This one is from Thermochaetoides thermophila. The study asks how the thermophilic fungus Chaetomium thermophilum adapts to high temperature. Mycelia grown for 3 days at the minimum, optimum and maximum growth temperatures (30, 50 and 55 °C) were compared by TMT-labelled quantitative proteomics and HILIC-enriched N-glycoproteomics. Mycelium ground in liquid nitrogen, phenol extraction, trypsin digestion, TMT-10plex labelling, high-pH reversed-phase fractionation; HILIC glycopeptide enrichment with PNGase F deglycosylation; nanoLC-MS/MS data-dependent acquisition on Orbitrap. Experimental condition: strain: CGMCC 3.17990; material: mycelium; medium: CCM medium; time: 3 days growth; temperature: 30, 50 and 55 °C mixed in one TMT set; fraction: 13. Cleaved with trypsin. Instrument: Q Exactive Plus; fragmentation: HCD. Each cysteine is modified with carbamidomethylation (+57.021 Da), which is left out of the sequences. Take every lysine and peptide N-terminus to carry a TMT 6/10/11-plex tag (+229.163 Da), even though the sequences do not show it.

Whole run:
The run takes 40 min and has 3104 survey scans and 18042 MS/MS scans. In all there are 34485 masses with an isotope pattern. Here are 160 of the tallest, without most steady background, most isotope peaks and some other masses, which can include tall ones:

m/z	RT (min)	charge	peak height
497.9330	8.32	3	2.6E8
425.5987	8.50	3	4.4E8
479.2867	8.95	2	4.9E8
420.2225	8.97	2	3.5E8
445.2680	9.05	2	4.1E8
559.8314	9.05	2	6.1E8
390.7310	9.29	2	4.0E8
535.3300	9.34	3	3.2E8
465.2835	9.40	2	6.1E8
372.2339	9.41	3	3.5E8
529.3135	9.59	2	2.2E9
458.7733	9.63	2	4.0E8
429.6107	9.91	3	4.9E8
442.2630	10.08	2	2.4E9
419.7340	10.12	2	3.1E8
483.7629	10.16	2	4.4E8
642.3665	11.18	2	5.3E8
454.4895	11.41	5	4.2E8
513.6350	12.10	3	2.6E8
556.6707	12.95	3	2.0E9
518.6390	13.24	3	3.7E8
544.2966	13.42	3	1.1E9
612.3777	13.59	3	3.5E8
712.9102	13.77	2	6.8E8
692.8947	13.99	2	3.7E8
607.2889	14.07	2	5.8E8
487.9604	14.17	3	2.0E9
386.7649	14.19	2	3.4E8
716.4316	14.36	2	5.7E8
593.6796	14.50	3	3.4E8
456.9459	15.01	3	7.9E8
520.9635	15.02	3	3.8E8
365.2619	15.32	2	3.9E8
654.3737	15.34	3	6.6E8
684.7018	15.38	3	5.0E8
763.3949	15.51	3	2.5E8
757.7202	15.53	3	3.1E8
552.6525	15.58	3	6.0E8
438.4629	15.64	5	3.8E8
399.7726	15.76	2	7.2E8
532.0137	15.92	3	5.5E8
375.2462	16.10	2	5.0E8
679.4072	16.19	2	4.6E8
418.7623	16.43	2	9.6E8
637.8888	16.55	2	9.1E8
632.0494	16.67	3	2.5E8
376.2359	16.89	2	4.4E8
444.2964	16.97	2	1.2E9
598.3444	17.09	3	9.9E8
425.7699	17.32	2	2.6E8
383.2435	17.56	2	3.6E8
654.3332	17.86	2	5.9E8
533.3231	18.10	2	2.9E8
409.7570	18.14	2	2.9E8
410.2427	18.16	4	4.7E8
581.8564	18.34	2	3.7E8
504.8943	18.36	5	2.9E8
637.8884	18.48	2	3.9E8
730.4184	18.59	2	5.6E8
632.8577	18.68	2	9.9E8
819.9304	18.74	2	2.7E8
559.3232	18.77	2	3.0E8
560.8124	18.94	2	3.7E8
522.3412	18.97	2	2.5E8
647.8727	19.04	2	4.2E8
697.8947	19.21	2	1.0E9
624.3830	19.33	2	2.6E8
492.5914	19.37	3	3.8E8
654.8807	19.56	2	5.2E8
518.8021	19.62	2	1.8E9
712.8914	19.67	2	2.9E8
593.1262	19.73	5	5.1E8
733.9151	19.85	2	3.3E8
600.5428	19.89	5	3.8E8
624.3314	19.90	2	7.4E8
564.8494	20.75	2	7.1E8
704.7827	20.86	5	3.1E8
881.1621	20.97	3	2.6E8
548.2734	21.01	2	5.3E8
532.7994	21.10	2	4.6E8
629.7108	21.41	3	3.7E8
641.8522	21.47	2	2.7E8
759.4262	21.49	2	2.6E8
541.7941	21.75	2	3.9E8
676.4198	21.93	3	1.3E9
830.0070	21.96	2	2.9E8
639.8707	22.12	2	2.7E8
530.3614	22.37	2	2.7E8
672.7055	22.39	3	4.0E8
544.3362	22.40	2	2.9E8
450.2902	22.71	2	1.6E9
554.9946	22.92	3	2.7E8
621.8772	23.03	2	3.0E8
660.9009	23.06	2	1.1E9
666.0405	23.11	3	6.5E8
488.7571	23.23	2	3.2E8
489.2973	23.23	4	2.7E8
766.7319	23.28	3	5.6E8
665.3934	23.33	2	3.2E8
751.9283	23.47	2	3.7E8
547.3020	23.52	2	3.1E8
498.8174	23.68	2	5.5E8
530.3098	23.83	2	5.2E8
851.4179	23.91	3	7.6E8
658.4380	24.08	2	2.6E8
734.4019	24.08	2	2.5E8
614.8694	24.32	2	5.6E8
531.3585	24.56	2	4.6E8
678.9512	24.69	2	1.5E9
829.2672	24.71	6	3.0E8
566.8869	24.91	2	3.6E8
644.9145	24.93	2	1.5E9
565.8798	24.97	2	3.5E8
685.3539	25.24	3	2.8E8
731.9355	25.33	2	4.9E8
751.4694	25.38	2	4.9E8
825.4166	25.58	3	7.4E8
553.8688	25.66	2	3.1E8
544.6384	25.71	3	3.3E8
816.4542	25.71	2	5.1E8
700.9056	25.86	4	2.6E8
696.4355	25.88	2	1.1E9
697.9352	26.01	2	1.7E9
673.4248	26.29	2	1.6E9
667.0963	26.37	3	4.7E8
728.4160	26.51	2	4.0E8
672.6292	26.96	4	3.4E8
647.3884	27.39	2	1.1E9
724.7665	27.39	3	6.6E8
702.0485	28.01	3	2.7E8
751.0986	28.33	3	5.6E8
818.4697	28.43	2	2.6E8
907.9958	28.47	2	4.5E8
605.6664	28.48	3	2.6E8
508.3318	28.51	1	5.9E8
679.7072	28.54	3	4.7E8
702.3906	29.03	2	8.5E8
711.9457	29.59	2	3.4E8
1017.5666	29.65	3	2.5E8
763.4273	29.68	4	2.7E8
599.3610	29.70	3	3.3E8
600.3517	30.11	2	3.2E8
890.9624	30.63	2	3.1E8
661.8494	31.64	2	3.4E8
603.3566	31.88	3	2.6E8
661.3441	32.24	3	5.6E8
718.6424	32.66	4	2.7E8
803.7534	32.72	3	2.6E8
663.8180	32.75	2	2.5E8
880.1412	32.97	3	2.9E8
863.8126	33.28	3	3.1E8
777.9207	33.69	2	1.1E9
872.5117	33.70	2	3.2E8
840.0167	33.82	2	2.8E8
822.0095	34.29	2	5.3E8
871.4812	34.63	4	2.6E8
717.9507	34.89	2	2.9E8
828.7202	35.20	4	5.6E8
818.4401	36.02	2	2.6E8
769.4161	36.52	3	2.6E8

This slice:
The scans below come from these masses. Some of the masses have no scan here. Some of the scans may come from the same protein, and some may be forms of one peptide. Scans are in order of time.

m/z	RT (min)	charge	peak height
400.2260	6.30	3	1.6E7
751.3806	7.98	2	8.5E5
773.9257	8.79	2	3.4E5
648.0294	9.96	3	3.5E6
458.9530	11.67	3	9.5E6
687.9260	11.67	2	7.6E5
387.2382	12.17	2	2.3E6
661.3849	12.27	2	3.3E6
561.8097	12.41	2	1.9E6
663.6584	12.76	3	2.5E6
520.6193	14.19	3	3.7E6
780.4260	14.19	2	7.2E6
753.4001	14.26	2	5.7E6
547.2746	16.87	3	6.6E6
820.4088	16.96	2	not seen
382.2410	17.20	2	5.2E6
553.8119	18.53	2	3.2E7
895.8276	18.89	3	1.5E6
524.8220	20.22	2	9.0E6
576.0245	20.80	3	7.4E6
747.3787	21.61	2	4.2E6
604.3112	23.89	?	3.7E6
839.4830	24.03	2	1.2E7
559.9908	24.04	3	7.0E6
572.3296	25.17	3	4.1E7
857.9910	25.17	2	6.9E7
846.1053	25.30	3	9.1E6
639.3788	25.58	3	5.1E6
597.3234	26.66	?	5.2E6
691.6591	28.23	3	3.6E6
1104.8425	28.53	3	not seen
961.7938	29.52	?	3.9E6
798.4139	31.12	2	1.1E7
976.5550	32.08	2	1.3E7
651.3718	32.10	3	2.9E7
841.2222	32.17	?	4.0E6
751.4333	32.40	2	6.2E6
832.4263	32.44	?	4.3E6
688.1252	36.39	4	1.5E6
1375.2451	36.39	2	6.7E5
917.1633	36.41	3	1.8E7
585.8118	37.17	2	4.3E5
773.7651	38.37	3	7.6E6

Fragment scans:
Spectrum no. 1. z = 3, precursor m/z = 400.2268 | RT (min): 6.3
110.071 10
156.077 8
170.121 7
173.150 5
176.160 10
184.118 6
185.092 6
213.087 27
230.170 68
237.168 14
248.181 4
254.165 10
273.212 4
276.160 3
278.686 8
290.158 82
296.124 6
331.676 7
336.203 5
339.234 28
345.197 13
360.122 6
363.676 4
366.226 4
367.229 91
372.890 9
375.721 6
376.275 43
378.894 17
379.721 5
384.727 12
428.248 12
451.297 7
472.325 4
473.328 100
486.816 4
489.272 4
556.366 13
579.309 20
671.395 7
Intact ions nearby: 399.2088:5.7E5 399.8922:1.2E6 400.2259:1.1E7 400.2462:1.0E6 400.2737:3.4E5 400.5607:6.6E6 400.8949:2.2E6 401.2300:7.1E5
Marked peaks: no ion series assigned
Peptide call: no confident match

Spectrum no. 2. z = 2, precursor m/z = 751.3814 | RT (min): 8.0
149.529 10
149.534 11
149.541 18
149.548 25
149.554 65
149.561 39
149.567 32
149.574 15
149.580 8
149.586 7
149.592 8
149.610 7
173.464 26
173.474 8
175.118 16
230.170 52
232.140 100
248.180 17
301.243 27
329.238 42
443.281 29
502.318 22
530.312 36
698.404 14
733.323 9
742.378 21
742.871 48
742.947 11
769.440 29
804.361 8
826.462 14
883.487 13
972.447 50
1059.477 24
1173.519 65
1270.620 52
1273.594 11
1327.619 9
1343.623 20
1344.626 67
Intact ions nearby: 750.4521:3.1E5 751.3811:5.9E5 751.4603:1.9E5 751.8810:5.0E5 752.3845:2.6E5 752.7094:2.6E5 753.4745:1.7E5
Marked peaks:
- 175.12: y(1)
- 230.17: tag ion
- 232.14: y(2)
- 301.24: a(1)
- 329.24: b(1)
- 443.28: b(2)
- 502.32: a(3)
- 530.31: b(3)
- 698.40: b(5)
- 733.32: y(8)
- 742.38: parent-H2O 2+
- 742.87: parent-NH3 2+
- 769.44: b(6)
- 804.36: y(9)
- 826.46: b(7)
- 883.49: b(8)
- 972.45: y(11)
- 1059.48: y(12)
- 1173.52: y(13)
- 1270.62: b(12)
Peptide call: VNSPAAGGGTNDGR
Match probability: 99%
Lower-ranked matches: none
Protein: Conserved oligomeric Golgi complex subunit 4 (CTHT_0056620, G0SCB4, Chaetomium thermophilum)

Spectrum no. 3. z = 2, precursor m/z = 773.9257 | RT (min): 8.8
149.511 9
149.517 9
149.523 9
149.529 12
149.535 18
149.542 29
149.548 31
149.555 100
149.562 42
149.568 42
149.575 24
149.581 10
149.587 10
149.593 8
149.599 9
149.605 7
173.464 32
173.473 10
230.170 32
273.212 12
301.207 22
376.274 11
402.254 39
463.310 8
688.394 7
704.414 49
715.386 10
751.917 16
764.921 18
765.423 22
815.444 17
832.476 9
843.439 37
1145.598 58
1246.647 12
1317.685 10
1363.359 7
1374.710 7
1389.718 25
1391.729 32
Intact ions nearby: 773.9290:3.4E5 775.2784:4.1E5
Marked peaks:
- 230.17: tag ion
- 273.21: a(1)
- 301.21: b(1)
- 376.27: y(1)
- 402.25: b(2)
- 463.31: y(2)
- 704.41: y(5)
- 715.39: b(5)
- 764.92: parent-H2O 2+
- 765.42: parent-H2O 2+ 13C
- 815.44: y(6)-NH3
- 832.48: y(6)
- 843.44: b(6)
- 1145.60: y(9)
- 1246.65: y(10)
Peptide call: ATPSEQPSGSK
Match probability: 99%
Lower-ranked matches: none
Protein: FCP1 homology domain-containing protein (CTHT_0056880, G0SCE0, Chaetomium thermophilum)

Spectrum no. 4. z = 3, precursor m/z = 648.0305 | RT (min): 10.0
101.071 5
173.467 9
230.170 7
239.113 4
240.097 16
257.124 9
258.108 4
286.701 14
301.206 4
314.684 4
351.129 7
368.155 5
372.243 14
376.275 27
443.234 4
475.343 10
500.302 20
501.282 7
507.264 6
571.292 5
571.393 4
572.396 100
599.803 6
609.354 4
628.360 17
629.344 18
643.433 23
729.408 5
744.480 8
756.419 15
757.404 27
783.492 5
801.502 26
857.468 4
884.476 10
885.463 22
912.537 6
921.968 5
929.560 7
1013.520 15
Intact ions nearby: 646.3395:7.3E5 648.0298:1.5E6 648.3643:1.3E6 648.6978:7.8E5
Marked peaks:
- 101.07: immonium Q
- 230.17: tag ion
- 257.12: internal-QQ
- 258.11: internal-QQ(deam)
- 286.70: y(3) 2+
- 301.21: b(1)
- 372.24: b(2)
- 376.28: y(1)
- 475.34: y(2)
- 500.30: b(3)
- 572.40: y(3)
- 628.36: b(4)
- 643.43: y(4)
- 744.48: y(5)
- 756.42: b(5)
- 783.49: y(6)-H2O
- 801.50: y(6)
- 857.47: a(6)
- 885.46: b(6)
- 912.54: y(7)-NH3
- 929.56: y(7)
- 1013.52: b(7)
Peptide call: AAQQQQ(deam)QQGTAPVK
Match probability: 40%
Lower-ranked matches: AAQQQ(deam)QQQGTAPVK (confidence 30%); AAQQ(deam)QQQQGTAPVK (confidence 20%); AAQ(deam)QQQQQGTAPVK (confidence 5%)
Protein: ATP synthase F(0) complex subunit e, mitochondrial (CTHT_0056980, G0SCF0, Chaetomium thermophilum)

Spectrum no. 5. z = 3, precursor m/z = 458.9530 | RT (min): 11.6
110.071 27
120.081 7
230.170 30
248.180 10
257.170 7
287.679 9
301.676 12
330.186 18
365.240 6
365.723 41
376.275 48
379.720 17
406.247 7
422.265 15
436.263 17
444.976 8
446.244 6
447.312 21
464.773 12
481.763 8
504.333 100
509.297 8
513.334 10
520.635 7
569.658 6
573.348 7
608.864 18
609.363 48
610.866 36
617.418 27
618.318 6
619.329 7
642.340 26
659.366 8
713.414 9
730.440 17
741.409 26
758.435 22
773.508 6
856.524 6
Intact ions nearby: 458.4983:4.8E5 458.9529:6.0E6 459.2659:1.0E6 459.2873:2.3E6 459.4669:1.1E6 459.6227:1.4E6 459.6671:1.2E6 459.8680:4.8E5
Marked peaks:
- 230.17: tag ion
- 301.68: b(3) 2+
- 330.19: b(4) 2+
- 376.28: y(1)
- 379.72: b(5) 2+
- 436.26: b(6) 2+
- 447.31: y(2)
- 464.77: b(7) 2+
- 504.33: y(3)
- 617.42: y(4)
- 642.34: b(4)-NH3
- 659.37: b(4)
- 730.44: a(5)
- 741.41: b(5)-NH3
- 758.44: b(5)
- 773.51: y(6)
Peptide call: RSEGVLGAK
Match probability: 99%
Lower-ranked matches: none
Protein: Endoplasmic reticulum-Golgi intermediate compartment protein (CTHT_0063020, G0SEA1, Chaetomium thermophilum)

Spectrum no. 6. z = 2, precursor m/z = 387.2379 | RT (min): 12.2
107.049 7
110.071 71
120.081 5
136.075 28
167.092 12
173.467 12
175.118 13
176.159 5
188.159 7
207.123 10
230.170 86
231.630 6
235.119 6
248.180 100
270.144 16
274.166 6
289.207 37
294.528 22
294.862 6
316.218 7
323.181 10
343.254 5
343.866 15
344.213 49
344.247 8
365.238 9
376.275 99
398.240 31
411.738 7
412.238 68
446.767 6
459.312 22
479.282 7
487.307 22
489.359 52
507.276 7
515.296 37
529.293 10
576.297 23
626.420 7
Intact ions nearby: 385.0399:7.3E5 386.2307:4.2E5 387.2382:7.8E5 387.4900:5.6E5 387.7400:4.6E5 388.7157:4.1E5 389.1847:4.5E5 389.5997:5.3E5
Marked peaks: no ion series assigned
Peptide call: no peptide assigned

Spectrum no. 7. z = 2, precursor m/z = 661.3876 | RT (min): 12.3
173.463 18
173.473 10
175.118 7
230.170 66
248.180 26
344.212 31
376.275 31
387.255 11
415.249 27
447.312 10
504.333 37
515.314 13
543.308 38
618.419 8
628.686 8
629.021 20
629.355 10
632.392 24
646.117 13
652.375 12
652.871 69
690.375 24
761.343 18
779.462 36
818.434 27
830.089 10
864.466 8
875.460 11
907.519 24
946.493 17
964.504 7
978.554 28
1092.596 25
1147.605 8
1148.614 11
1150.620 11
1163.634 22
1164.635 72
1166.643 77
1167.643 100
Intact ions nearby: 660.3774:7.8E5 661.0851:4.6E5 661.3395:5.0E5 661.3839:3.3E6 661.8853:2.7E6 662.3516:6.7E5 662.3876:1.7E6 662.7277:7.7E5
Marked peaks:
- 230.17: tag ion
- 344.21: b(1)
- 376.28: y(1)
- 387.26: a(2)
- 415.25: b(2)
- 447.31: y(2)
- 504.33: y(3)
- 515.31: a(3)
- 543.31: b(3)
- 632.39: y(4)
- 652.38: parent-H2O 2+
- 652.87: parent-NH3 2+
- 690.38: b(4)
- 779.46: y(5)
- 818.43: b(5)
- 875.46: b(6)
- 907.52: y(6)
- 946.49: b(7)
- 978.55: y(7)
Peptide call: NAQFQGAK
Match probability: 90%
Lower-ranked matches: none
Protein: Phosphodiesterase (CTHT_0026430, G0S6J4, Chaetomium thermophilum)

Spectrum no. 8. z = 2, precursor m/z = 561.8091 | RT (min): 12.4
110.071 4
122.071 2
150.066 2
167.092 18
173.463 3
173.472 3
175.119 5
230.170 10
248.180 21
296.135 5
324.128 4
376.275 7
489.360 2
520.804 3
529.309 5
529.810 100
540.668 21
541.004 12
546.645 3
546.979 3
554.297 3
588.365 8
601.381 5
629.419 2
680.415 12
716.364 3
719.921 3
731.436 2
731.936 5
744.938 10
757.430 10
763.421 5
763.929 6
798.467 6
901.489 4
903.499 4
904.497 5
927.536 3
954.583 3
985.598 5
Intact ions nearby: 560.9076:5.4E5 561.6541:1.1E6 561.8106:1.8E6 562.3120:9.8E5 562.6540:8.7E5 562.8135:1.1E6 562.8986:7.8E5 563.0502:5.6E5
Marked peaks:
- 175.12: y(1)
- 230.17: tag ion
- 529.81: parent-CH4SO 2+
- 716.36: y(7)-CH4SO
Peptide call: LGSM(ox)ISNR
Match probability: 60%
Lower-ranked matches: none
Protein: NADH-ubiquinone oxidoreductase B15 subunit (CTHT_0024350, G0S5C8, Chaetomium thermophilum), if the peptide is right

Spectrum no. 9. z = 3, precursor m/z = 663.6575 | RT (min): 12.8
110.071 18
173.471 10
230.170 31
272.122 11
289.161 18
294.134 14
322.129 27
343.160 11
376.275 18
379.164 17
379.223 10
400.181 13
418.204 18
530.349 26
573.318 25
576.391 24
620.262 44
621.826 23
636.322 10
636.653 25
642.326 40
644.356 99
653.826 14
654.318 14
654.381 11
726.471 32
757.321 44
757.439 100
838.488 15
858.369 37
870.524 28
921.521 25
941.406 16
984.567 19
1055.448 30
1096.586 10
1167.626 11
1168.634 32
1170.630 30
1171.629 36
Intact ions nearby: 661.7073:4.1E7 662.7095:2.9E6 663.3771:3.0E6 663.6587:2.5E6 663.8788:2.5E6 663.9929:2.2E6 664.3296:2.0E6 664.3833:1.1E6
Marked peaks:
- 110.07: immonium H
- 230.17: tag ion
- 289.16: y(2)
- 379.16: y(6) 2+
- 418.20: y(3)
- 573.32: b(4)
- 620.26: y(5)
- 642.33: parent-CH4SO 3+
- 644.36: b(5)
- 757.32: y(6)
- 757.44: b(6)
- 858.37: y(7)
- 870.52: b(7)
- 941.41: y(8)-CH4SO
- 984.57: b(8)
- 1055.45: y(9)-CH4SO
Peptide call: NATGALLNM(ox)THSDENR
Match probability: 99%
Lower-ranked matches: none
Protein: Vacuolar protein 8 (CTHT_0028960, G0S7V6, Chaetomium thermophilum)

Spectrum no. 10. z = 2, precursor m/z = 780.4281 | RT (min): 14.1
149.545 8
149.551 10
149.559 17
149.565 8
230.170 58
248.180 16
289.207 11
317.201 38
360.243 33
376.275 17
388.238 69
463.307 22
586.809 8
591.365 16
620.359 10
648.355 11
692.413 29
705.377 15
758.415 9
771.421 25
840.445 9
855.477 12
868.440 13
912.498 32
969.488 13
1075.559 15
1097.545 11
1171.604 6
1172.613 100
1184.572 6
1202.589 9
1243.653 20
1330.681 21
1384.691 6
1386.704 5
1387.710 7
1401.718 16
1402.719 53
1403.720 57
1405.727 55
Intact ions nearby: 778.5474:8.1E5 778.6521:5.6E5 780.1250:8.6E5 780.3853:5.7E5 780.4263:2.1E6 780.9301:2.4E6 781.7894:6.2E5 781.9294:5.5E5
Marked peaks:
- 230.17: tag ion
- 289.21: a(1)
- 317.20: b(1)
- 360.24: a(2)
- 376.28: y(1)
- 388.24: b(2)
- 463.31: y(2)
- 586.81: y(8) 2+
- 591.37: y(3)
- 620.36: a(4)
- 648.36: b(4)
- 692.41: y(4)
- 705.38: b(5)
- 771.42: parent-H2O 2+
- 840.45: a(6)
- 855.48: y(5)
- 868.44: b(6)
- 912.50: y(6)
- 969.49: b(7)
- 1075.56: y(7)
- 1097.55: b(8)
- 1172.61: y(8)
- 1184.57: b(9)
- 1243.65: y(9)
Peptide call: SAPYGYTQSK
Match probability: 99%
Lower-ranked matches: none
Protein: enoyl-[acyl-carrier-protein] reductase (CTHT_0013250, G0S1D9, Chaetomium thermophilum)

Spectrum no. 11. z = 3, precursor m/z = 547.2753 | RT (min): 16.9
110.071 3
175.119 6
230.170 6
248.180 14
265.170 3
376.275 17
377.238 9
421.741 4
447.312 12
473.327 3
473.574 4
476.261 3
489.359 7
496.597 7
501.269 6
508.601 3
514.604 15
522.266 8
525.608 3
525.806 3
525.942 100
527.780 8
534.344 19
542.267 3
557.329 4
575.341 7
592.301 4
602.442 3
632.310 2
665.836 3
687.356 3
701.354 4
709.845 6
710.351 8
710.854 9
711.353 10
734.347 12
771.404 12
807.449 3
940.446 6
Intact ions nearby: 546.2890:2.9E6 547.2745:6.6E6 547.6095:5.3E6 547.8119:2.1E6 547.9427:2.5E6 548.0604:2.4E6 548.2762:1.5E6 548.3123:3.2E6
Marked peaks:
- 175.12: y(1)
- 230.17: tag ion
- 522.27: y(4)
- 525.94: parent-CH4SO 3+
- 557.33: b(3)-CH4SO
- 632.31: y(10) 2+
- 734.35: y(6)
Peptide call: M(ox)MLERPDEFAR
Match probability: 85%
Lower-ranked matches: MM(ox)LERPDEFAR (confidence 5%)
Protein: Ubiquitin-conjugating enzyme E2 2 (CTHT_0068810, G0SH59, Chaetomium thermophilum)

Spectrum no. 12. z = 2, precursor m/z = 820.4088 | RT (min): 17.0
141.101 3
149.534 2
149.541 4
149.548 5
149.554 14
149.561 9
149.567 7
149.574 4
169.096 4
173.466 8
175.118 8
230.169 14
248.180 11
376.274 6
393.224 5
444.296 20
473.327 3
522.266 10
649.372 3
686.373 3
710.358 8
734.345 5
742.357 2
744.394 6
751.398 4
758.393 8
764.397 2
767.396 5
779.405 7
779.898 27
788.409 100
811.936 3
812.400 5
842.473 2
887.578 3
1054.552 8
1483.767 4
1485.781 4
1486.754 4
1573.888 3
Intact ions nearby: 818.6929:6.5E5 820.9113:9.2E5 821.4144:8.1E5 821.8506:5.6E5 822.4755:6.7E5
The same neutral mass as scan 11, in a different charge state and at about the same time. Shared peaks include scan 11's y(1), y(4) and y(6).
Marked peaks:
- 175.12: y(1)
- 230.17: tag ion
- 393.22: y(3)
- 522.27: y(4)
- 686.37: b(4)-CH4SO
- 734.35: y(6)
- 788.41: parent-CH4SO 2+
- 842.47: b(5)-CH4SO
- 1054.55: b(7)-CH4SO
Peptide call: M(ox)MLERPDEFAR
Match probability: 75%
Lower-ranked matches: MM(ox)LERPDEFAR (confidence 15%)
Protein: Ubiquitin-conjugating enzyme E2 2 (CTHT_0068810, G0SH59, Chaetomium thermophilum)

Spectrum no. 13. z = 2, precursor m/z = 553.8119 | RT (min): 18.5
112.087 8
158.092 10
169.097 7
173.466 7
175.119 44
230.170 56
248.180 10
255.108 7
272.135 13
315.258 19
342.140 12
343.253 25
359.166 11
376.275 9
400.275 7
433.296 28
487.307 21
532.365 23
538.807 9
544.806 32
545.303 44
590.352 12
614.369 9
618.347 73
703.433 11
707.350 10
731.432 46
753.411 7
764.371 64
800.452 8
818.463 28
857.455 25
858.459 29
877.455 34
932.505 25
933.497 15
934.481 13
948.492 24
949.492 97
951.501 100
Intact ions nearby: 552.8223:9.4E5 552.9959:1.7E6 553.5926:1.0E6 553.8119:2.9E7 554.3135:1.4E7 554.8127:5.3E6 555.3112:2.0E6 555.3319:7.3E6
Marked peaks:
- 112.09: immonium R-NH3
- 158.09: y(1)-NH3
- 175.12: y(1)
- 230.17: tag ion
- 272.14: y(2)-NH3
- 315.26: a(1)
- 343.25: b(1)
- 359.17: y(3)-NH3
- 400.28: b(2)
- 487.31: b(3)
- 544.81: parent-H2O 2+
- 545.30: parent-NH3 2+
- 590.35: a(4)
- 618.35: b(4)
- 703.43: a(5)
- 707.35: y(6)
- 731.43: b(5)
- 764.37: y(7)
- 800.45: b(6)-H2O
- 818.46: b(6)
- 932.51: b(7)
Peptide call: LGSMISNR
Match probability: 99%
Lower-ranked matches: none
Protein: NADH-ubiquinone oxidoreductase B15 subunit (CTHT_0024350, G0S5C8, Chaetomium thermophilum)

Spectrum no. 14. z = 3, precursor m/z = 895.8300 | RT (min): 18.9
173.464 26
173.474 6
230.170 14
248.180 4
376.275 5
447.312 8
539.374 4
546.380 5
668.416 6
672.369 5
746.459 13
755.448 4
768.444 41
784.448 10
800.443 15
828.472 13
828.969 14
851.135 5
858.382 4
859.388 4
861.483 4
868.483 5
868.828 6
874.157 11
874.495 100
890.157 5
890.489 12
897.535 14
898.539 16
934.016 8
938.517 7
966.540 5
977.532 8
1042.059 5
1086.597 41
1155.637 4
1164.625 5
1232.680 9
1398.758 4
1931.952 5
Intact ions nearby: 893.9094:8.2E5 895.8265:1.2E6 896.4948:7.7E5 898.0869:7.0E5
Marked peaks:
- 230.17: tag ion
- 376.28: y(1)
- 447.31: y(2)
- 539.37: b(3)-CH4SO
- 546.38: y(3)
- 668.42: b(4)-CH4SO
- 746.46: y(5)
- 755.45: b(5)-CH4SO
- 800.44: b(10) 2+
- 828.47: y(11) 2+
- 828.97: y(11) 2+ 13C
- 861.48: y(6)
- 874.50: parent-CH4SO 3+
- 890.16: parent-NH3 3+
- 890.49: parent-NH3 3+ 13C
- 934.02: y(13) 2+
- 966.54: b(7)-CH4SO
- 977.53: y(14) 2+
- 1042.06: y(15) 2+
- 1086.60: y(8)
Peptide call: M(ox)LLESPNPKDPQDAEVAK
Match probability: 99%
Lower-ranked matches: none
Protein: Ubiquitin-conjugating enzyme E2 2 (CTHT_0068810, G0SH59, Chaetomium thermophilum)

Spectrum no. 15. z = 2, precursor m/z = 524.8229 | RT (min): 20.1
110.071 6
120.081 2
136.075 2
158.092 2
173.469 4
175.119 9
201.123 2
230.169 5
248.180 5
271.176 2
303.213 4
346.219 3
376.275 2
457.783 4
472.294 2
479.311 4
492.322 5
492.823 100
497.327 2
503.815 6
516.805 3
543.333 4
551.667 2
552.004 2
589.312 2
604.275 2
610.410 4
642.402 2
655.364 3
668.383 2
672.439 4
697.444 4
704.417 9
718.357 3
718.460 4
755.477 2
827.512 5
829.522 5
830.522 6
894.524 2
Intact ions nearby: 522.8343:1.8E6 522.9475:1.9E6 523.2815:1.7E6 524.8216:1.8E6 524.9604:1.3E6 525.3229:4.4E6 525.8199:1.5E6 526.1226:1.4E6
Marked peaks:
- 158.09: y(1)-NH3
- 175.12: y(1)
- 230.17: tag ion
- 271.18: y(2)-NH3
- 492.82: parent-CH4SO 2+
- 497.33: b(3)-CH4SO
- 610.41: b(4)-CH4SO
- 672.44: y(6)
- 697.44: b(5)-CH4SO
Peptide call: M(ox)ALISLR
Match probability: 50%
Lower-ranked matches: none
Protein: Ubiquitin-conjugating enzyme E2 2 (CTHT_0068810, G0SH59, Chaetomium thermophilum), if the peptide is right

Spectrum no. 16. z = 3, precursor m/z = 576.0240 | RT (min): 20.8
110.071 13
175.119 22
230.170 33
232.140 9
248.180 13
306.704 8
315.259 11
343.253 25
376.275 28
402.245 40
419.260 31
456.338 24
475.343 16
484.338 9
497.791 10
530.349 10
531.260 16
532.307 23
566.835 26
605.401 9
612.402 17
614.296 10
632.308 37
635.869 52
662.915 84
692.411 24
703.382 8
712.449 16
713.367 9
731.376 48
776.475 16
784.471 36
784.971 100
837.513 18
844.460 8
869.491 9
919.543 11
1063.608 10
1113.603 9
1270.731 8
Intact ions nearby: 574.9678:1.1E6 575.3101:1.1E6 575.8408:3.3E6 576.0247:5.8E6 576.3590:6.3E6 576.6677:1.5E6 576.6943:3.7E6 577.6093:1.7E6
Marked peaks:
- 175.12: y(1)
- 230.17: tag ion
- 315.26: a(1)
- 343.25: b(1)
- 402.25: y(3)
- 456.34: b(2)
- 484.34: b(5) 2+
- 605.40: b(7) 2+
- 635.87: y(9) 2+
- 662.92: b(8) 2+
- 692.41: y(10) 2+
- 712.45: b(9) 2+
- 776.48: b(10) 2+
- 869.49: internal-PGKLED
- 1270.73: y(9)
Peptide call: IIPGKLEDVQR
Match probability: 99%
Lower-ranked matches: none
Protein: MYND-type domain-containing protein (CTHT_0062990, G0SE98, Chaetomium thermophilum)

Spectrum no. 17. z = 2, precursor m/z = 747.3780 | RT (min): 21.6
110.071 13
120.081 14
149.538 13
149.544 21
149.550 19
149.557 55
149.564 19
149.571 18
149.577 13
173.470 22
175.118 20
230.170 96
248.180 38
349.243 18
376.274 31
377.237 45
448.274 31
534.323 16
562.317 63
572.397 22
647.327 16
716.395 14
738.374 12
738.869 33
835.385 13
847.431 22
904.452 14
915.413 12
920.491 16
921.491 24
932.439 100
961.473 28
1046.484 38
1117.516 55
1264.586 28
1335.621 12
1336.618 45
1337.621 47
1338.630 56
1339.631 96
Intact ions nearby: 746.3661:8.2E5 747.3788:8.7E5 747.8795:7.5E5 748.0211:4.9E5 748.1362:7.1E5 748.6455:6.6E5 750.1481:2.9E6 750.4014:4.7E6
Marked peaks:
- 120.08: immonium F
- 175.12: y(1)
- 230.17: tag ion
- 349.24: a(1)
- 377.24: b(1)
- 448.27: b(2)
- 534.32: a(3)
- 562.32: b(3)
- 647.33: y(7)
- 716.40: b(5)
- 738.37: parent-H2O 2+
- 738.87: parent-NH3 2+
- 835.39: y(9)
- 847.43: b(6)
- 904.45: b(7)
- 915.41: y(10)-NH3
- 932.44: y(10)
- 961.47: b(8)
- 1046.48: y(11)
- 1117.52: y(12)
Peptide call: FANPGMGGPGFGR
Match probability: 99%
Lower-ranked matches: none
Protein: RRM domain-containing protein (CTHT_0048550, G0SB16, Chaetomium thermophilum)

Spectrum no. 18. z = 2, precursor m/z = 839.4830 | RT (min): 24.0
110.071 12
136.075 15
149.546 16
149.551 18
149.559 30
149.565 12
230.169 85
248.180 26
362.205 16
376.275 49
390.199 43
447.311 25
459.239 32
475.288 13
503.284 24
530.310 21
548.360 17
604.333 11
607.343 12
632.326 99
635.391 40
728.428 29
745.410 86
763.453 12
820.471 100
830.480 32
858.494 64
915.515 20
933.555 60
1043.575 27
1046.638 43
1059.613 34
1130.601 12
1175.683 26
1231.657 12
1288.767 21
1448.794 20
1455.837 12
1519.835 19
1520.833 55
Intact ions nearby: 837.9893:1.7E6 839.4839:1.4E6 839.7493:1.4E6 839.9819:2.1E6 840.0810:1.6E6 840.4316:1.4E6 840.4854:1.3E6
Marked peaks:
- 230.17: tag ion
- 362.21: a(1)
- 376.28: y(1)
- 390.20: b(1)
- 447.31: y(2)
- 475.29: a(2)
- 503.28: b(2)
- 548.36: y(3)
- 604.33: a(3)
- 632.33: b(3)
- 635.39: y(4)
- 745.41: b(4)
- 763.45: y(5)
- 820.47: y(6)
- 830.48: parent-H2O 2+
- 858.49: b(5)
- 915.52: b(6)
- 933.56: y(7)
- 1043.58: b(7)
- 1046.64: y(8)
- 1130.60: b(8)
- 1175.68: y(9)
- 1231.66: b(9)
- 1288.77: y(10)
Peptide call: CLELLGQSTAK
Match probability: 99%
Lower-ranked matches: none
Protein: Vacuolar protein 8 (CTHT_0028960, G0S7V6, Chaetomium thermophilum)

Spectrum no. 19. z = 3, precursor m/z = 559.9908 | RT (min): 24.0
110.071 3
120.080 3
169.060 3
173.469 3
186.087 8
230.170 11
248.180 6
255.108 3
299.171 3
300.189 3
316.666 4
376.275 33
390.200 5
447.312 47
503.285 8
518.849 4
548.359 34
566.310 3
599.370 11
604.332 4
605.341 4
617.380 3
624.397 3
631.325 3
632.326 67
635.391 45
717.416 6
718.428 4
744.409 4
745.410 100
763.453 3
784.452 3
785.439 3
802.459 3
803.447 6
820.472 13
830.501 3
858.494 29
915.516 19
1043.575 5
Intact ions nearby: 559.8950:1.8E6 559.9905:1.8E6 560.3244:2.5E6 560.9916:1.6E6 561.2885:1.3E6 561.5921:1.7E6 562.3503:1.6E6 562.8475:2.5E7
Same neutral mass as scan 18, at another charge and at about the same time. Recurring here: scan 18's b(6), b(7), y(1), y(2), y(3), y(4), y(5) and y(6).
Marked peaks:
- 186.09: internal-GQ
- 230.17: tag ion
- 299.17: internal-LGQ
- 376.28: y(1)
- 390.20: b(1)
- 447.31: y(2)
- 503.29: b(2)
- 548.36: y(3)
- 604.33: a(3)
- 617.38: y(4)-H2O
- 632.33: b(3)
- 635.39: y(4)
- 717.42: a(4)
- 745.41: b(4)
- 763.45: y(5)
- 802.46: y(6)-H2O
- 803.45: y(6)-NH3
- 820.47: y(6)
- 830.50: a(5)
- 858.49: b(5)
- 915.52: b(6)
- 1043.58: b(7)
Peptide call: CLELLGQSTAK
Match probability: 99%
Lower-ranked matches: none
Protein: Vacuolar protein 8 (CTHT_0028960, G0S7V6, Chaetomium thermophilum)

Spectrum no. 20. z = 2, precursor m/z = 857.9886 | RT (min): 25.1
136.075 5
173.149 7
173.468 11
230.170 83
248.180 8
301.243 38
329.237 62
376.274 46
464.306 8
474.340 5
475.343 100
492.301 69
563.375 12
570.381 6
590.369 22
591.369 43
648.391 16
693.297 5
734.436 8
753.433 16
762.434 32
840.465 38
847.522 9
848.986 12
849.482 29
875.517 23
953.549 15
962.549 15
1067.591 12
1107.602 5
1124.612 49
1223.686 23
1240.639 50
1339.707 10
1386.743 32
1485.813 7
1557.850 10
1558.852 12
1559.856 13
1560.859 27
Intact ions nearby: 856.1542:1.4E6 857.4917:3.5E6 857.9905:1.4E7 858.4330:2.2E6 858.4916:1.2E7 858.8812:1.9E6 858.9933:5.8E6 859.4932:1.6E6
Marked peaks:
- 136.08: immonium Y
- 230.17: tag ion
- 301.24: a(1)
- 329.24: b(1)
- 376.27: y(1)
- 464.31: a(2)
- 475.34: y(2)
- 492.30: b(2)
- 563.38: a(3)
- 590.37: y(3)
- 591.37: b(3)
- 648.39: b(4)
- 734.44: a(5)
- 753.43: y(4)
- 762.43: b(5)
- 840.47: y(5)
- 847.52: a(6)
- 848.99: parent-H2O 2+
- 849.48: parent-NH3 2+
- 875.52: b(6)
- 953.55: y(6)
- 962.55: b(7)
- 1067.59: y(7)
- 1107.60: b(8)-H2O
- 1124.61: y(8)
- 1223.69: y(9)
- 1240.64: b(9)
- 1339.71: b(10)
- 1386.74: y(10)
Peptide call: VYVGNLSYDVK
Match probability: 99%
Lower-ranked matches: none
Protein: RRM domain-containing protein (CTHT_0048550, G0SB16, Chaetomium thermophilum)

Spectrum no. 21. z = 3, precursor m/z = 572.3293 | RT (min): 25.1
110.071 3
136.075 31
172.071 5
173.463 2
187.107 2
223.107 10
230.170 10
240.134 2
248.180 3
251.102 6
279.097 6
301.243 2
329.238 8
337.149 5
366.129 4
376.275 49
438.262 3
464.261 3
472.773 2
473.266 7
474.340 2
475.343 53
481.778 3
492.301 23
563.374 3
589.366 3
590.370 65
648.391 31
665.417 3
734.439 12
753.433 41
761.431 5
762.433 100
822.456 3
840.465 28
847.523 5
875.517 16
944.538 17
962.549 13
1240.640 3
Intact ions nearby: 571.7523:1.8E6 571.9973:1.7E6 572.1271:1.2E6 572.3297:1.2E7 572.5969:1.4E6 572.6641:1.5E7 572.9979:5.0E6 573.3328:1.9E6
Same neutral mass as scan 20, at another charge and at about the same time. The peaks in common include that scan's b(6), b(7), b(9), y(1), y(2), y(3), y(4) and y(5).
Marked peaks:
- 136.08: immonium Y
- 172.07: internal-GN
- 223.11: internal-SY-CO
- 230.17: tag ion
- 251.10: internal-SY
- 279.10: internal-YD
- 301.24: a(1)
- 329.24: b(1)
- 366.13: internal-SYD
- 376.28: y(1)
- 475.34: y(2)
- 492.30: b(2)
- 563.37: a(3)
- 590.37: y(3)
- 648.39: b(4)
- 734.44: a(5)
- 753.43: y(4)
- 762.43: b(5)
- 822.46: y(5)-H2O
- 840.47: y(5)
- 847.52: a(6)
- 875.52: b(6)
- 944.54: b(7)-H2O
- 962.55: b(7)
- 1240.64: b(9)
Peptide call: VYVGNLSYDVK
Match probability: 99%
Lower-ranked matches: none
Protein: RRM domain-containing protein (CTHT_0048550, G0SB16, Chaetomium thermophilum)

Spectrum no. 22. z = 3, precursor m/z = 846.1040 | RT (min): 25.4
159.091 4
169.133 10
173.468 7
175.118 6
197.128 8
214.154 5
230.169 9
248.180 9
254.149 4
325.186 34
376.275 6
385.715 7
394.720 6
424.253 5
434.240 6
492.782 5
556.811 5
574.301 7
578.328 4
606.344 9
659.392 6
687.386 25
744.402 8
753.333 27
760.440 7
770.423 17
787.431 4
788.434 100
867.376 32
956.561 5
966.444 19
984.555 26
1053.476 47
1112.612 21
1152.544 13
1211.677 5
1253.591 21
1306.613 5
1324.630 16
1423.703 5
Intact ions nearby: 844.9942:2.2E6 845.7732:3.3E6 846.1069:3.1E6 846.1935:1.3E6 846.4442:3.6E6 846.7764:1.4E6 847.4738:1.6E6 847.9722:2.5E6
Marked peaks:
- 169.13: internal-PV-CO
- 175.12: y(1)
- 197.13: internal-PV
- 230.17: tag ion
- 325.19: internal-PVQ
- 424.25: internal-PVQV
- 574.30: b(4)
- 659.39: a(5)
- 687.39: b(5)
- 753.33: y(6)
- 760.44: a(6)
- 770.42: b(6)-H2O
- 788.43: b(6)
- 867.38: y(7)
- 956.56: a(8)
- 966.44: y(8)
- 984.56: b(8)
- 1053.48: y(9)
- 1112.61: b(9)
- 1152.54: y(10)
- 1211.68: b(10)
- 1253.59: y(11)
- 1306.61: y(12)-H2O
- 1324.63: y(12)
- 1423.70: y(13)
Peptide call: GTEGLTPVQVATVSVNPCSAYR isolated at M+1
Match probability: 99%
Lower-ranked matches: none
Protein: enoyl-[acyl-carrier-protein] reductase (CTHT_0013250, G0S1D9, Chaetomium thermophilum)

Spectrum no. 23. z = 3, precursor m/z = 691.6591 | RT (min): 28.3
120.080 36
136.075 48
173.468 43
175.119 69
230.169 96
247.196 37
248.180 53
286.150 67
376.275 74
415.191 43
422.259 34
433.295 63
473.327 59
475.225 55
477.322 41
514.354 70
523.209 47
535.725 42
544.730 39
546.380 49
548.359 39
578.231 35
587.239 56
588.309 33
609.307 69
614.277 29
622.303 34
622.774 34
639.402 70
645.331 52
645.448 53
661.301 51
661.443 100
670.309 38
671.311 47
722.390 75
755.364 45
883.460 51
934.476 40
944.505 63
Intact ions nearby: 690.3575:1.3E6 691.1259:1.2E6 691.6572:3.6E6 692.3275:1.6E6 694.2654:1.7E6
Marked peaks: no ion series assigned
Peptide call: not identified

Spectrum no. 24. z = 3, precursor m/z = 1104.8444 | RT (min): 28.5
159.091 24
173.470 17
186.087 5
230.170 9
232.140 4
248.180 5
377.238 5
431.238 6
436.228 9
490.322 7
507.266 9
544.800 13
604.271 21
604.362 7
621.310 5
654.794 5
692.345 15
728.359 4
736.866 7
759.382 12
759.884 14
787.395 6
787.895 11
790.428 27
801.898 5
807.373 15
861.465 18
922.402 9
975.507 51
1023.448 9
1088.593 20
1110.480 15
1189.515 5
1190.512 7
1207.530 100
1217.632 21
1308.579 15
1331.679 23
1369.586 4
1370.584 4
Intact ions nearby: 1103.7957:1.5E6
Marked peaks: no ion series assigned
Peptide call: unassigned

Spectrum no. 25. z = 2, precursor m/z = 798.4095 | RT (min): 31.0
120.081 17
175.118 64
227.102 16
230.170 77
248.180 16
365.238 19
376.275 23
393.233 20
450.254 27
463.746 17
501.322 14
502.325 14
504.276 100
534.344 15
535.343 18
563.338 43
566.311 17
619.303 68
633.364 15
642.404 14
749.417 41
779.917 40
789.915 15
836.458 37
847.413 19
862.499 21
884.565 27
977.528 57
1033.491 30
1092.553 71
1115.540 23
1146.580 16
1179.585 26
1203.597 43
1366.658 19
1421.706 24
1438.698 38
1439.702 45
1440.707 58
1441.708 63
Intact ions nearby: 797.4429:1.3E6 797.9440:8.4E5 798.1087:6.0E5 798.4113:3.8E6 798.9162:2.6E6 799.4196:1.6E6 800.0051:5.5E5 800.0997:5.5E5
Marked peaks:
- 175.12: y(1)
- 230.17: tag ion
- 365.24: a(1)
- 393.23: b(1)
- 450.25: b(2)
- 504.28: y(4)
- 535.34: a(3)
- 563.34: b(3)
- 619.30: y(5)
- 749.42: b(4)
- 847.41: y(7)
- 862.50: b(5)
- 977.53: b(6)
- 1033.49: y(8)
- 1092.55: b(7)
- 1146.58: y(9)
- 1179.59: b(8)
- 1203.60: y(10)
- 1421.71: b(10)
Peptide call: YGLWLDDSLER
Match probability: 90%
Lower-ranked matches: none
Protein: Oxidation resistance protein 1 (CTHT_0048460, G0SB07, Chaetomium thermophilum)

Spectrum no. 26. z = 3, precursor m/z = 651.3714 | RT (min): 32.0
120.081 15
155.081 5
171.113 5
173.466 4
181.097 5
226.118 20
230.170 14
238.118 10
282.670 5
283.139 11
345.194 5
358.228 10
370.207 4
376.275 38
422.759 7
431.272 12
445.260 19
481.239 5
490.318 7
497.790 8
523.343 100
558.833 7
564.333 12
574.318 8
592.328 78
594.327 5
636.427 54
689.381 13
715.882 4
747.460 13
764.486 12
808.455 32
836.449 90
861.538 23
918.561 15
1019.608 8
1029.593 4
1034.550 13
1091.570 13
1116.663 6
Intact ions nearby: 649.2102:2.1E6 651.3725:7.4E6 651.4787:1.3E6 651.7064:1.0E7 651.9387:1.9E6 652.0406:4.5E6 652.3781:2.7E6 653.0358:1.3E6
Marked peaks:
- 120.08: immonium F
- 155.08: internal-GP
- 226.12: internal-PQ
- 230.17: tag ion
- 283.14: internal-GPQ
- 358.23: b(1)
- 376.28: y(1)
- 422.76: y(5)-NH3 2+
- 431.27: y(5) 2+
- 445.26: b(2)
- 481.24: internal-PTGPQ
- 523.34: y(2)
- 558.83: y(8) 2+
- 564.33: a(3)
- 574.32: b(3)-H2O
- 592.33: b(3)
- 594.33: internal-PTGPQI
- 636.43: y(3)
- 689.38: b(4)
- 747.46: y(4)-NH3
- 764.49: y(4)
- 808.46: a(5)
- 836.45: b(5)
- 861.54: y(5)
- 918.56: y(6)
- 1019.61: y(7)
- 1034.55: b(7)
- 1091.57: b(8)
- 1116.66: y(8)
Peptide call: QSFPFPTGPQIFK
Match probability: 99%
Lower-ranked matches: none
Protein: enoyl-[acyl-carrier-protein] reductase (CTHT_0013250, G0S1D9, Chaetomium thermophilum)

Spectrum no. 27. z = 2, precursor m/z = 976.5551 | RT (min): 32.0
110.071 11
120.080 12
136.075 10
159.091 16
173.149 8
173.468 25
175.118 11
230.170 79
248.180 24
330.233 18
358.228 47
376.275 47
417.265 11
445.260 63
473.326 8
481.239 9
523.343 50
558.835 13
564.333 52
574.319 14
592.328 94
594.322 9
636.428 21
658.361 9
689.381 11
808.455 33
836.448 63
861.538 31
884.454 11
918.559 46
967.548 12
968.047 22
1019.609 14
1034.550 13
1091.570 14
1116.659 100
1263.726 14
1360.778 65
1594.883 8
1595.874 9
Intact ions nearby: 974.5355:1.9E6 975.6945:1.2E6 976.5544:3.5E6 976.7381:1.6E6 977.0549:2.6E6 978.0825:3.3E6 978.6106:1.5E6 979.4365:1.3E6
Same neutral mass as scan 26, at another charge and at about the same time. The peaks in common include that scan's y(1), y(2), y(3), y(5), y(6), y(7), y(8) and y(8) 2+.
Marked peaks:
- 120.08: immonium F
- 230.17: tag ion
- 330.23: a(1)
- 358.23: b(1)
- 376.28: y(1)
- 417.27: a(2)
- 445.26: b(2)
- 481.24: internal-PTGPQ
- 523.34: y(2)
- 558.84: y(8) 2+
- 564.33: a(3)
- 574.32: b(3)-H2O
- 592.33: b(3)
- 594.32: internal-PTGPQI
- 636.43: y(3)
- 689.38: b(4)
- 808.46: a(5)
- 836.45: b(5)
- 861.54: y(5)
- 918.56: y(6)
- 967.55: parent-H2O 2+
- 968.05: parent-NH3 2+
- 1019.61: y(7)
- 1034.55: b(7)
- 1091.57: b(8)
- 1116.66: y(8)
- 1263.73: y(9)
- 1360.78: y(10)
- 1594.88: y(12)
- 1595.87: y(12) 13C
Peptide call: QSFPFPTGPQIFK
Match probability: 99%
Lower-ranked matches: none
Protein: enoyl-[acyl-carrier-protein] reductase (CTHT_0013250, G0S1D9, Chaetomium thermophilum)

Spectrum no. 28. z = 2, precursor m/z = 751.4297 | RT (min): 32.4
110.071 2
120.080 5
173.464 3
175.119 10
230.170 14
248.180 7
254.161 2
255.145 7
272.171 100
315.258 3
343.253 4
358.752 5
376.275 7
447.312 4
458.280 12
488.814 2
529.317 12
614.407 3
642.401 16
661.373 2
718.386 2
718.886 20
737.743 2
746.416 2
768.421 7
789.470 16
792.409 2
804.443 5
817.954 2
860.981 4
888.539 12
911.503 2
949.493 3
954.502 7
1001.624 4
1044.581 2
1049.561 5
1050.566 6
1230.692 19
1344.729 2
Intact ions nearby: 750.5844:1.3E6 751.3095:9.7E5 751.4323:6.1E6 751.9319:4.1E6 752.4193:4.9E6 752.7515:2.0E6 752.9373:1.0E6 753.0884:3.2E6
Marked peaks:
- 120.08: immonium F
- 175.12: y(1)
- 230.17: tag ion
- 254.16: y(2)-H2O
- 255.15: y(2)-NH3
- 272.17: y(2)
- 315.26: a(1)
- 343.25: b(1)
- 458.28: b(2)
- 529.32: b(3)
- 614.41: a(4)
- 642.40: b(4)
- 789.47: b(5)
- 888.54: b(6)
- 1001.62: b(7)
- 1044.58: y(9)
- 1230.69: b(9)
Peptide call: IDAIFVLNDPR
Match probability: 99%
Lower-ranked matches: none
Protein: Uncharacterized protein (CTHT_0014160, G0S1M7, Chaetomium thermophilum)

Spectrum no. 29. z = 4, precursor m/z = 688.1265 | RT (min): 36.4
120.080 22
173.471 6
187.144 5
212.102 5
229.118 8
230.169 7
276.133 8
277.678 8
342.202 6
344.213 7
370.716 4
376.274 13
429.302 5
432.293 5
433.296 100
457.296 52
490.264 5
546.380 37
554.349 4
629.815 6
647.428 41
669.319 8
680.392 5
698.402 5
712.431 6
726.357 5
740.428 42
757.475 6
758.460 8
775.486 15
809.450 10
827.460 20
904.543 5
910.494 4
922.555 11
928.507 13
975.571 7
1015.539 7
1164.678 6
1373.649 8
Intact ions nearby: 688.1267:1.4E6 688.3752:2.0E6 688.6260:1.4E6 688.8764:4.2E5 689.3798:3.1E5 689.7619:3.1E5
Marked peaks:
- 120.08: immonium F
- 229.12: internal-DL
- 230.17: tag ion
- 276.13: internal-FQ
- 342.20: internal-LVE
- 344.21: b(1)
- 376.27: y(1)
- 429.30: a(2)
- 433.30: y(2)
- 457.30: b(2)
- 490.26: internal-LFQT
- 546.38: y(3)
- 554.35: b(3)
- 647.43: y(4)
- 712.43: a(4)
- 740.43: b(4)
- 757.48: y(5)-H2O
- 758.46: y(5)-NH3
- 775.49: y(5)
- 809.45: b(5)-H2O
- 827.46: b(5)
- 904.54: y(6)-H2O
- 910.49: b(6)-H2O
- 922.56: y(6)
- 928.51: b(6)
- 1015.54: b(7)
- 1164.68: y(8)
- 1373.65: b(10)
Peptide call: NLPWSTSNEDLVELFQTIGK
Match probability: 99%
Lower-ranked matches: none
Protein: RRM domain-containing protein (CTHT_0048550, G0SB16, Chaetomium thermophilum)

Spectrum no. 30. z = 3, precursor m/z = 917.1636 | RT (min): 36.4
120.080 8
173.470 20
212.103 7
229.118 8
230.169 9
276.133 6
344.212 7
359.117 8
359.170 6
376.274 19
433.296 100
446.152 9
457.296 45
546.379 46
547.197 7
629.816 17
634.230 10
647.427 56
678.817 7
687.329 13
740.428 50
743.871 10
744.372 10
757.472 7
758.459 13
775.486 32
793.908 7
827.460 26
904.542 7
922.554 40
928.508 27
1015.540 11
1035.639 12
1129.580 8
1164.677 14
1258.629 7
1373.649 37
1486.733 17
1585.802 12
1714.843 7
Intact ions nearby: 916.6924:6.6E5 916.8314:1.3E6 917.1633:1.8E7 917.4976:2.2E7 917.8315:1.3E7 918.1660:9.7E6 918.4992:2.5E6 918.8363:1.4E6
Same neutral mass as scan 29, at another charge and at about the same time. Recurring here: that scan's b(10), y(1), y(2), y(3), y(4), y(5), y(6) and y(8).
Marked peaks:
- 120.08: immonium F
- 229.12: internal-DL
- 230.17: tag ion
- 276.13: internal-FQ
- 344.21: b(1)
- 359.12: internal-NED
- 376.27: y(1)
- 433.30: y(2)
- 446.15: internal-SNED
- 457.30: b(2)
- 546.38: y(3)
- 647.43: y(4)
- 740.43: b(4)
- 757.47: y(5)-H2O
- 758.46: y(5)-NH3
- 775.49: y(5)
- 827.46: b(5)
- 904.54: y(6)-H2O
- 922.55: y(6)
- 928.51: b(6)
- 1015.54: b(7)
- 1035.64: y(7)
- 1129.58: b(8)
- 1164.68: y(8)
- 1258.63: b(9)
- 1373.65: b(10)
- 1486.73: b(11)
- 1585.80: b(12)
- 1714.84: b(13)
Peptide call: NLPWSTSNEDLVELFQTIGK
Match probability: 99%
Lower-ranked matches: none
Protein: RRM domain-containing protein (CTHT_0048550, G0SB16, Chaetomium thermophilum)

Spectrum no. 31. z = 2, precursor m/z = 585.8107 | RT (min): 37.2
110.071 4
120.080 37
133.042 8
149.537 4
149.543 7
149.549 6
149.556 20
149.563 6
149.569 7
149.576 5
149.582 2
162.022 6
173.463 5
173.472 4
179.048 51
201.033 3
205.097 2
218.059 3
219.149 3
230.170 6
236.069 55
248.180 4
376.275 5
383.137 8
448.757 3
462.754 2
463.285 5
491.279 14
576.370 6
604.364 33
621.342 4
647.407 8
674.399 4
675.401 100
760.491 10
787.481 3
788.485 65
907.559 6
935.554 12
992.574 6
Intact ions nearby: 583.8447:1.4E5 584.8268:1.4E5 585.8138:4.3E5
Marked peaks:
- 120.08: immonium F
- 133.04: immonium C(cam)
- 179.05: y(1)
- 205.10: internal-GF
- 218.06: y(2)-H2O
- 230.17: tag ion
- 236.07: y(2)
- 383.14: y(3)
- 463.29: a(3)
- 491.28: b(3)
- 576.37: a(4)
- 604.36: b(4)
- 647.41: a(5)
- 675.40: b(5)
- 760.49: a(6)
- 788.49: b(6)
- 907.56: a(7)
- 935.55: b(7)
- 992.57: b(8)
Peptide call: GGFLALFGC
Match probability: 99%
Lower-ranked matches: none
Protein: FCP1 homology domain-containing protein (CTHT_0056880, G0SCE0, Chaetomium thermophilum)

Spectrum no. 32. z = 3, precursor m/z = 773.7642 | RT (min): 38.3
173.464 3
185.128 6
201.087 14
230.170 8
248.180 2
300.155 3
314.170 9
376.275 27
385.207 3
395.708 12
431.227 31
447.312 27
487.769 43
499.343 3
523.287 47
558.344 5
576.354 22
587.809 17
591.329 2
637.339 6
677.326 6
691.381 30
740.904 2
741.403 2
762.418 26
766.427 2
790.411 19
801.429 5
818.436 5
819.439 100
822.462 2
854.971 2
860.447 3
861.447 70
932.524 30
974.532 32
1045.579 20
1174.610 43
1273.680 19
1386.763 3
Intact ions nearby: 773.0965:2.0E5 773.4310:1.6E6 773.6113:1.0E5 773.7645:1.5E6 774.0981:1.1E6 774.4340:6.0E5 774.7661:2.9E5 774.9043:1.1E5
Marked peaks: no ion series assigned
Peptide call: no confident match
A peptide near this m/z would explain some peaks: TCWLALAEVILGADEAK [z=3] - y(1) 376.28, y(2) 447.31, y(3) 576.35, b(3) 677.33, y(4) 691.38, y(5) 762.42, b(4) 790.41, y(6) 819.44, b(5) 861.45, y(7) 932.52, b(6) 974.53, b(8) 1174.61, b(9) 1273.68, b(10) 1386.76

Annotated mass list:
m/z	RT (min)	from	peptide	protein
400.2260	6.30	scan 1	unknown	-
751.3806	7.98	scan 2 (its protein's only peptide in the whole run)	VNSPAAGGGTNDGR	Conserved oligomeric Golgi complex subunit 4 (G0SCB4) (rests on one peptide)
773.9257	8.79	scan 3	ATPSEQPSGSK	FCP1 homology domain-containing protein (G0SCE0)
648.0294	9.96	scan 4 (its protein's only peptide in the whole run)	AAQQQQ(deam)QQGTAPVK (site uncertain)	ATP synthase F(0) complex subunit e, mitochondrial (G0SCF0) (rests on one peptide)
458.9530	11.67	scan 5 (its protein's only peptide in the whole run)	RSEGVLGAK	Endoplasmic reticulum-Golgi intermediate compartment protein (G0SEA1) (rests on one peptide)
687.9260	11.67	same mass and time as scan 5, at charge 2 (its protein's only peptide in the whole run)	RSEGVLGAK	Endoplasmic reticulum-Golgi intermediate compartment protein (G0SEA1) (rests on one peptide)
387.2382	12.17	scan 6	unknown	-
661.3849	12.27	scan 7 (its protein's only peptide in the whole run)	NAQFQGAK	Phosphodiesterase (G0S6J4) (rests on one peptide)
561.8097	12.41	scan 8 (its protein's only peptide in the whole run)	LGSM(ox)ISNR (uncertain)	NADH-ubiquinone oxidoreductase B15 subunit (G0S5C8), if the peptide is right (rests on one peptide)
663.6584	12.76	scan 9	NATGALLNM(ox)THSDENR	Vacuolar protein 8 (G0S7V6)
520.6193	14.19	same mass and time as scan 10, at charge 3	SAPYGYTQSK	enoyl-[acyl-carrier-protein] reductase (G0S1D9)
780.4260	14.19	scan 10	SAPYGYTQSK	enoyl-[acyl-carrier-protein] reductase (G0S1D9)
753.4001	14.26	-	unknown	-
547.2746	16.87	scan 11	M(ox)MLERPDEFAR (site uncertain)	Ubiquitin-conjugating enzyme E2 2 (G0SH59)
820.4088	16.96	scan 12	M(ox)MLERPDEFAR (site uncertain)	Ubiquitin-conjugating enzyme E2 2 (G0SH59)
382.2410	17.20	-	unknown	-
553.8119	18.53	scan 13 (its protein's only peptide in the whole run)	LGSMISNR	NADH-ubiquinone oxidoreductase B15 subunit (G0S5C8) (rests on one peptide)
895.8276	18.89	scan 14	M(ox)LLESPNPKDPQDAEVAK	Ubiquitin-conjugating enzyme E2 2 (G0SH59)
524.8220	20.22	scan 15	M(ox)ALISLR (uncertain)	Ubiquitin-conjugating enzyme E2 2 (G0SH59), if the peptide is right
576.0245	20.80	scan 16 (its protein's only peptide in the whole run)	IIPGKLEDVQR	MYND-type domain-containing protein (G0SE98) (rests on one peptide)
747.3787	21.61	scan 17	FANPGMGGPGFGR	RRM domain-containing protein (G0SB16)
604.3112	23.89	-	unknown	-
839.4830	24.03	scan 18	CLELLGQSTAK	Vacuolar protein 8 (G0S7V6)
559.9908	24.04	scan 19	CLELLGQSTAK	Vacuolar protein 8 (G0S7V6)
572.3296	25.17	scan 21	VYVGNLSYDVK	RRM domain-containing protein (G0SB16)
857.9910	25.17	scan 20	VYVGNLSYDVK	RRM domain-containing protein (G0SB16)
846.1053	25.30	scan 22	GTEGLTPVQVATVSVNPCSAYR isolated at M+1	enoyl-[acyl-carrier-protein] reductase (G0S1D9)
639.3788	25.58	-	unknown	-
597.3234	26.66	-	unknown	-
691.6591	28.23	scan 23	unknown	-
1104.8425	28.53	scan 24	unknown	-
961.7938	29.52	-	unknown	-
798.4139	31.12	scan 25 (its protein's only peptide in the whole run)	YGLWLDDSLER	Oxidation resistance protein 1 (G0SB07) (rests on one peptide)
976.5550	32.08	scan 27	QSFPFPTGPQIFK	enoyl-[acyl-carrier-protein] reductase (G0S1D9)
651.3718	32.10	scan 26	QSFPFPTGPQIFK	enoyl-[acyl-carrier-protein] reductase (G0S1D9)
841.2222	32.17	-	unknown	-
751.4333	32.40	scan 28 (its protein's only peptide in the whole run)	IDAIFVLNDPR	Uncharacterized protein (G0S1M7) (rests on one peptide)
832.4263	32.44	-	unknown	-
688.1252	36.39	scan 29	NLPWSTSNEDLVELFQTIGK	RRM domain-containing protein (G0SB16)
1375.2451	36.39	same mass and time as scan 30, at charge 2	NLPWSTSNEDLVELFQTIGK	RRM domain-containing protein (G0SB16)
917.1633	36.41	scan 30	NLPWSTSNEDLVELFQTIGK	RRM domain-containing protein (G0SB16)
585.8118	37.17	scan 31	GGFLALFGC	FCP1 homology domain-containing protein (G0SCE0)
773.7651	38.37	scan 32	unknown	-

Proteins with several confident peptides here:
- Scans 3 and 31: 2 peptides of FCP1 homology domain-containing protein (CTHT_0056880, G0SCE0, Chaetomium thermophilum). These scans cover residues 97-105 and 141-151 of its 496 residues.
- Scans 9, 18 and 19: 2 peptides of Vacuolar protein 8 (CTHT_0028960, G0S7V6, Chaetomium thermophilum). These scans cover residues 188-203 and 539-549 of its 554 residues.
- Scans 10, 22, 26 and 27: 3 peptides of enoyl-[acyl-carrier-protein] reductase (CTHT_0013250, G0S1D9, Chaetomium thermophilum). These scans cover residues 49-58, 186-207 and 349-361 of its 439 residues.
- Scans 11, 12 and 14: 2 peptides of Ubiquitin-conjugating enzyme E2 2 (CTHT_0068810, G0SH59, Chaetomium thermophilum). These scans cover residues 114-142 of its 235 residues. Scan 15 may belong here too.
- Scans 17, 20, 21, 29 and 30: 3 peptides of RRM domain-containing protein (CTHT_0048550, G0SB16, Chaetomium thermophilum). These scans cover residues 247-257, 440-452 and 519-538 of its 614 residues.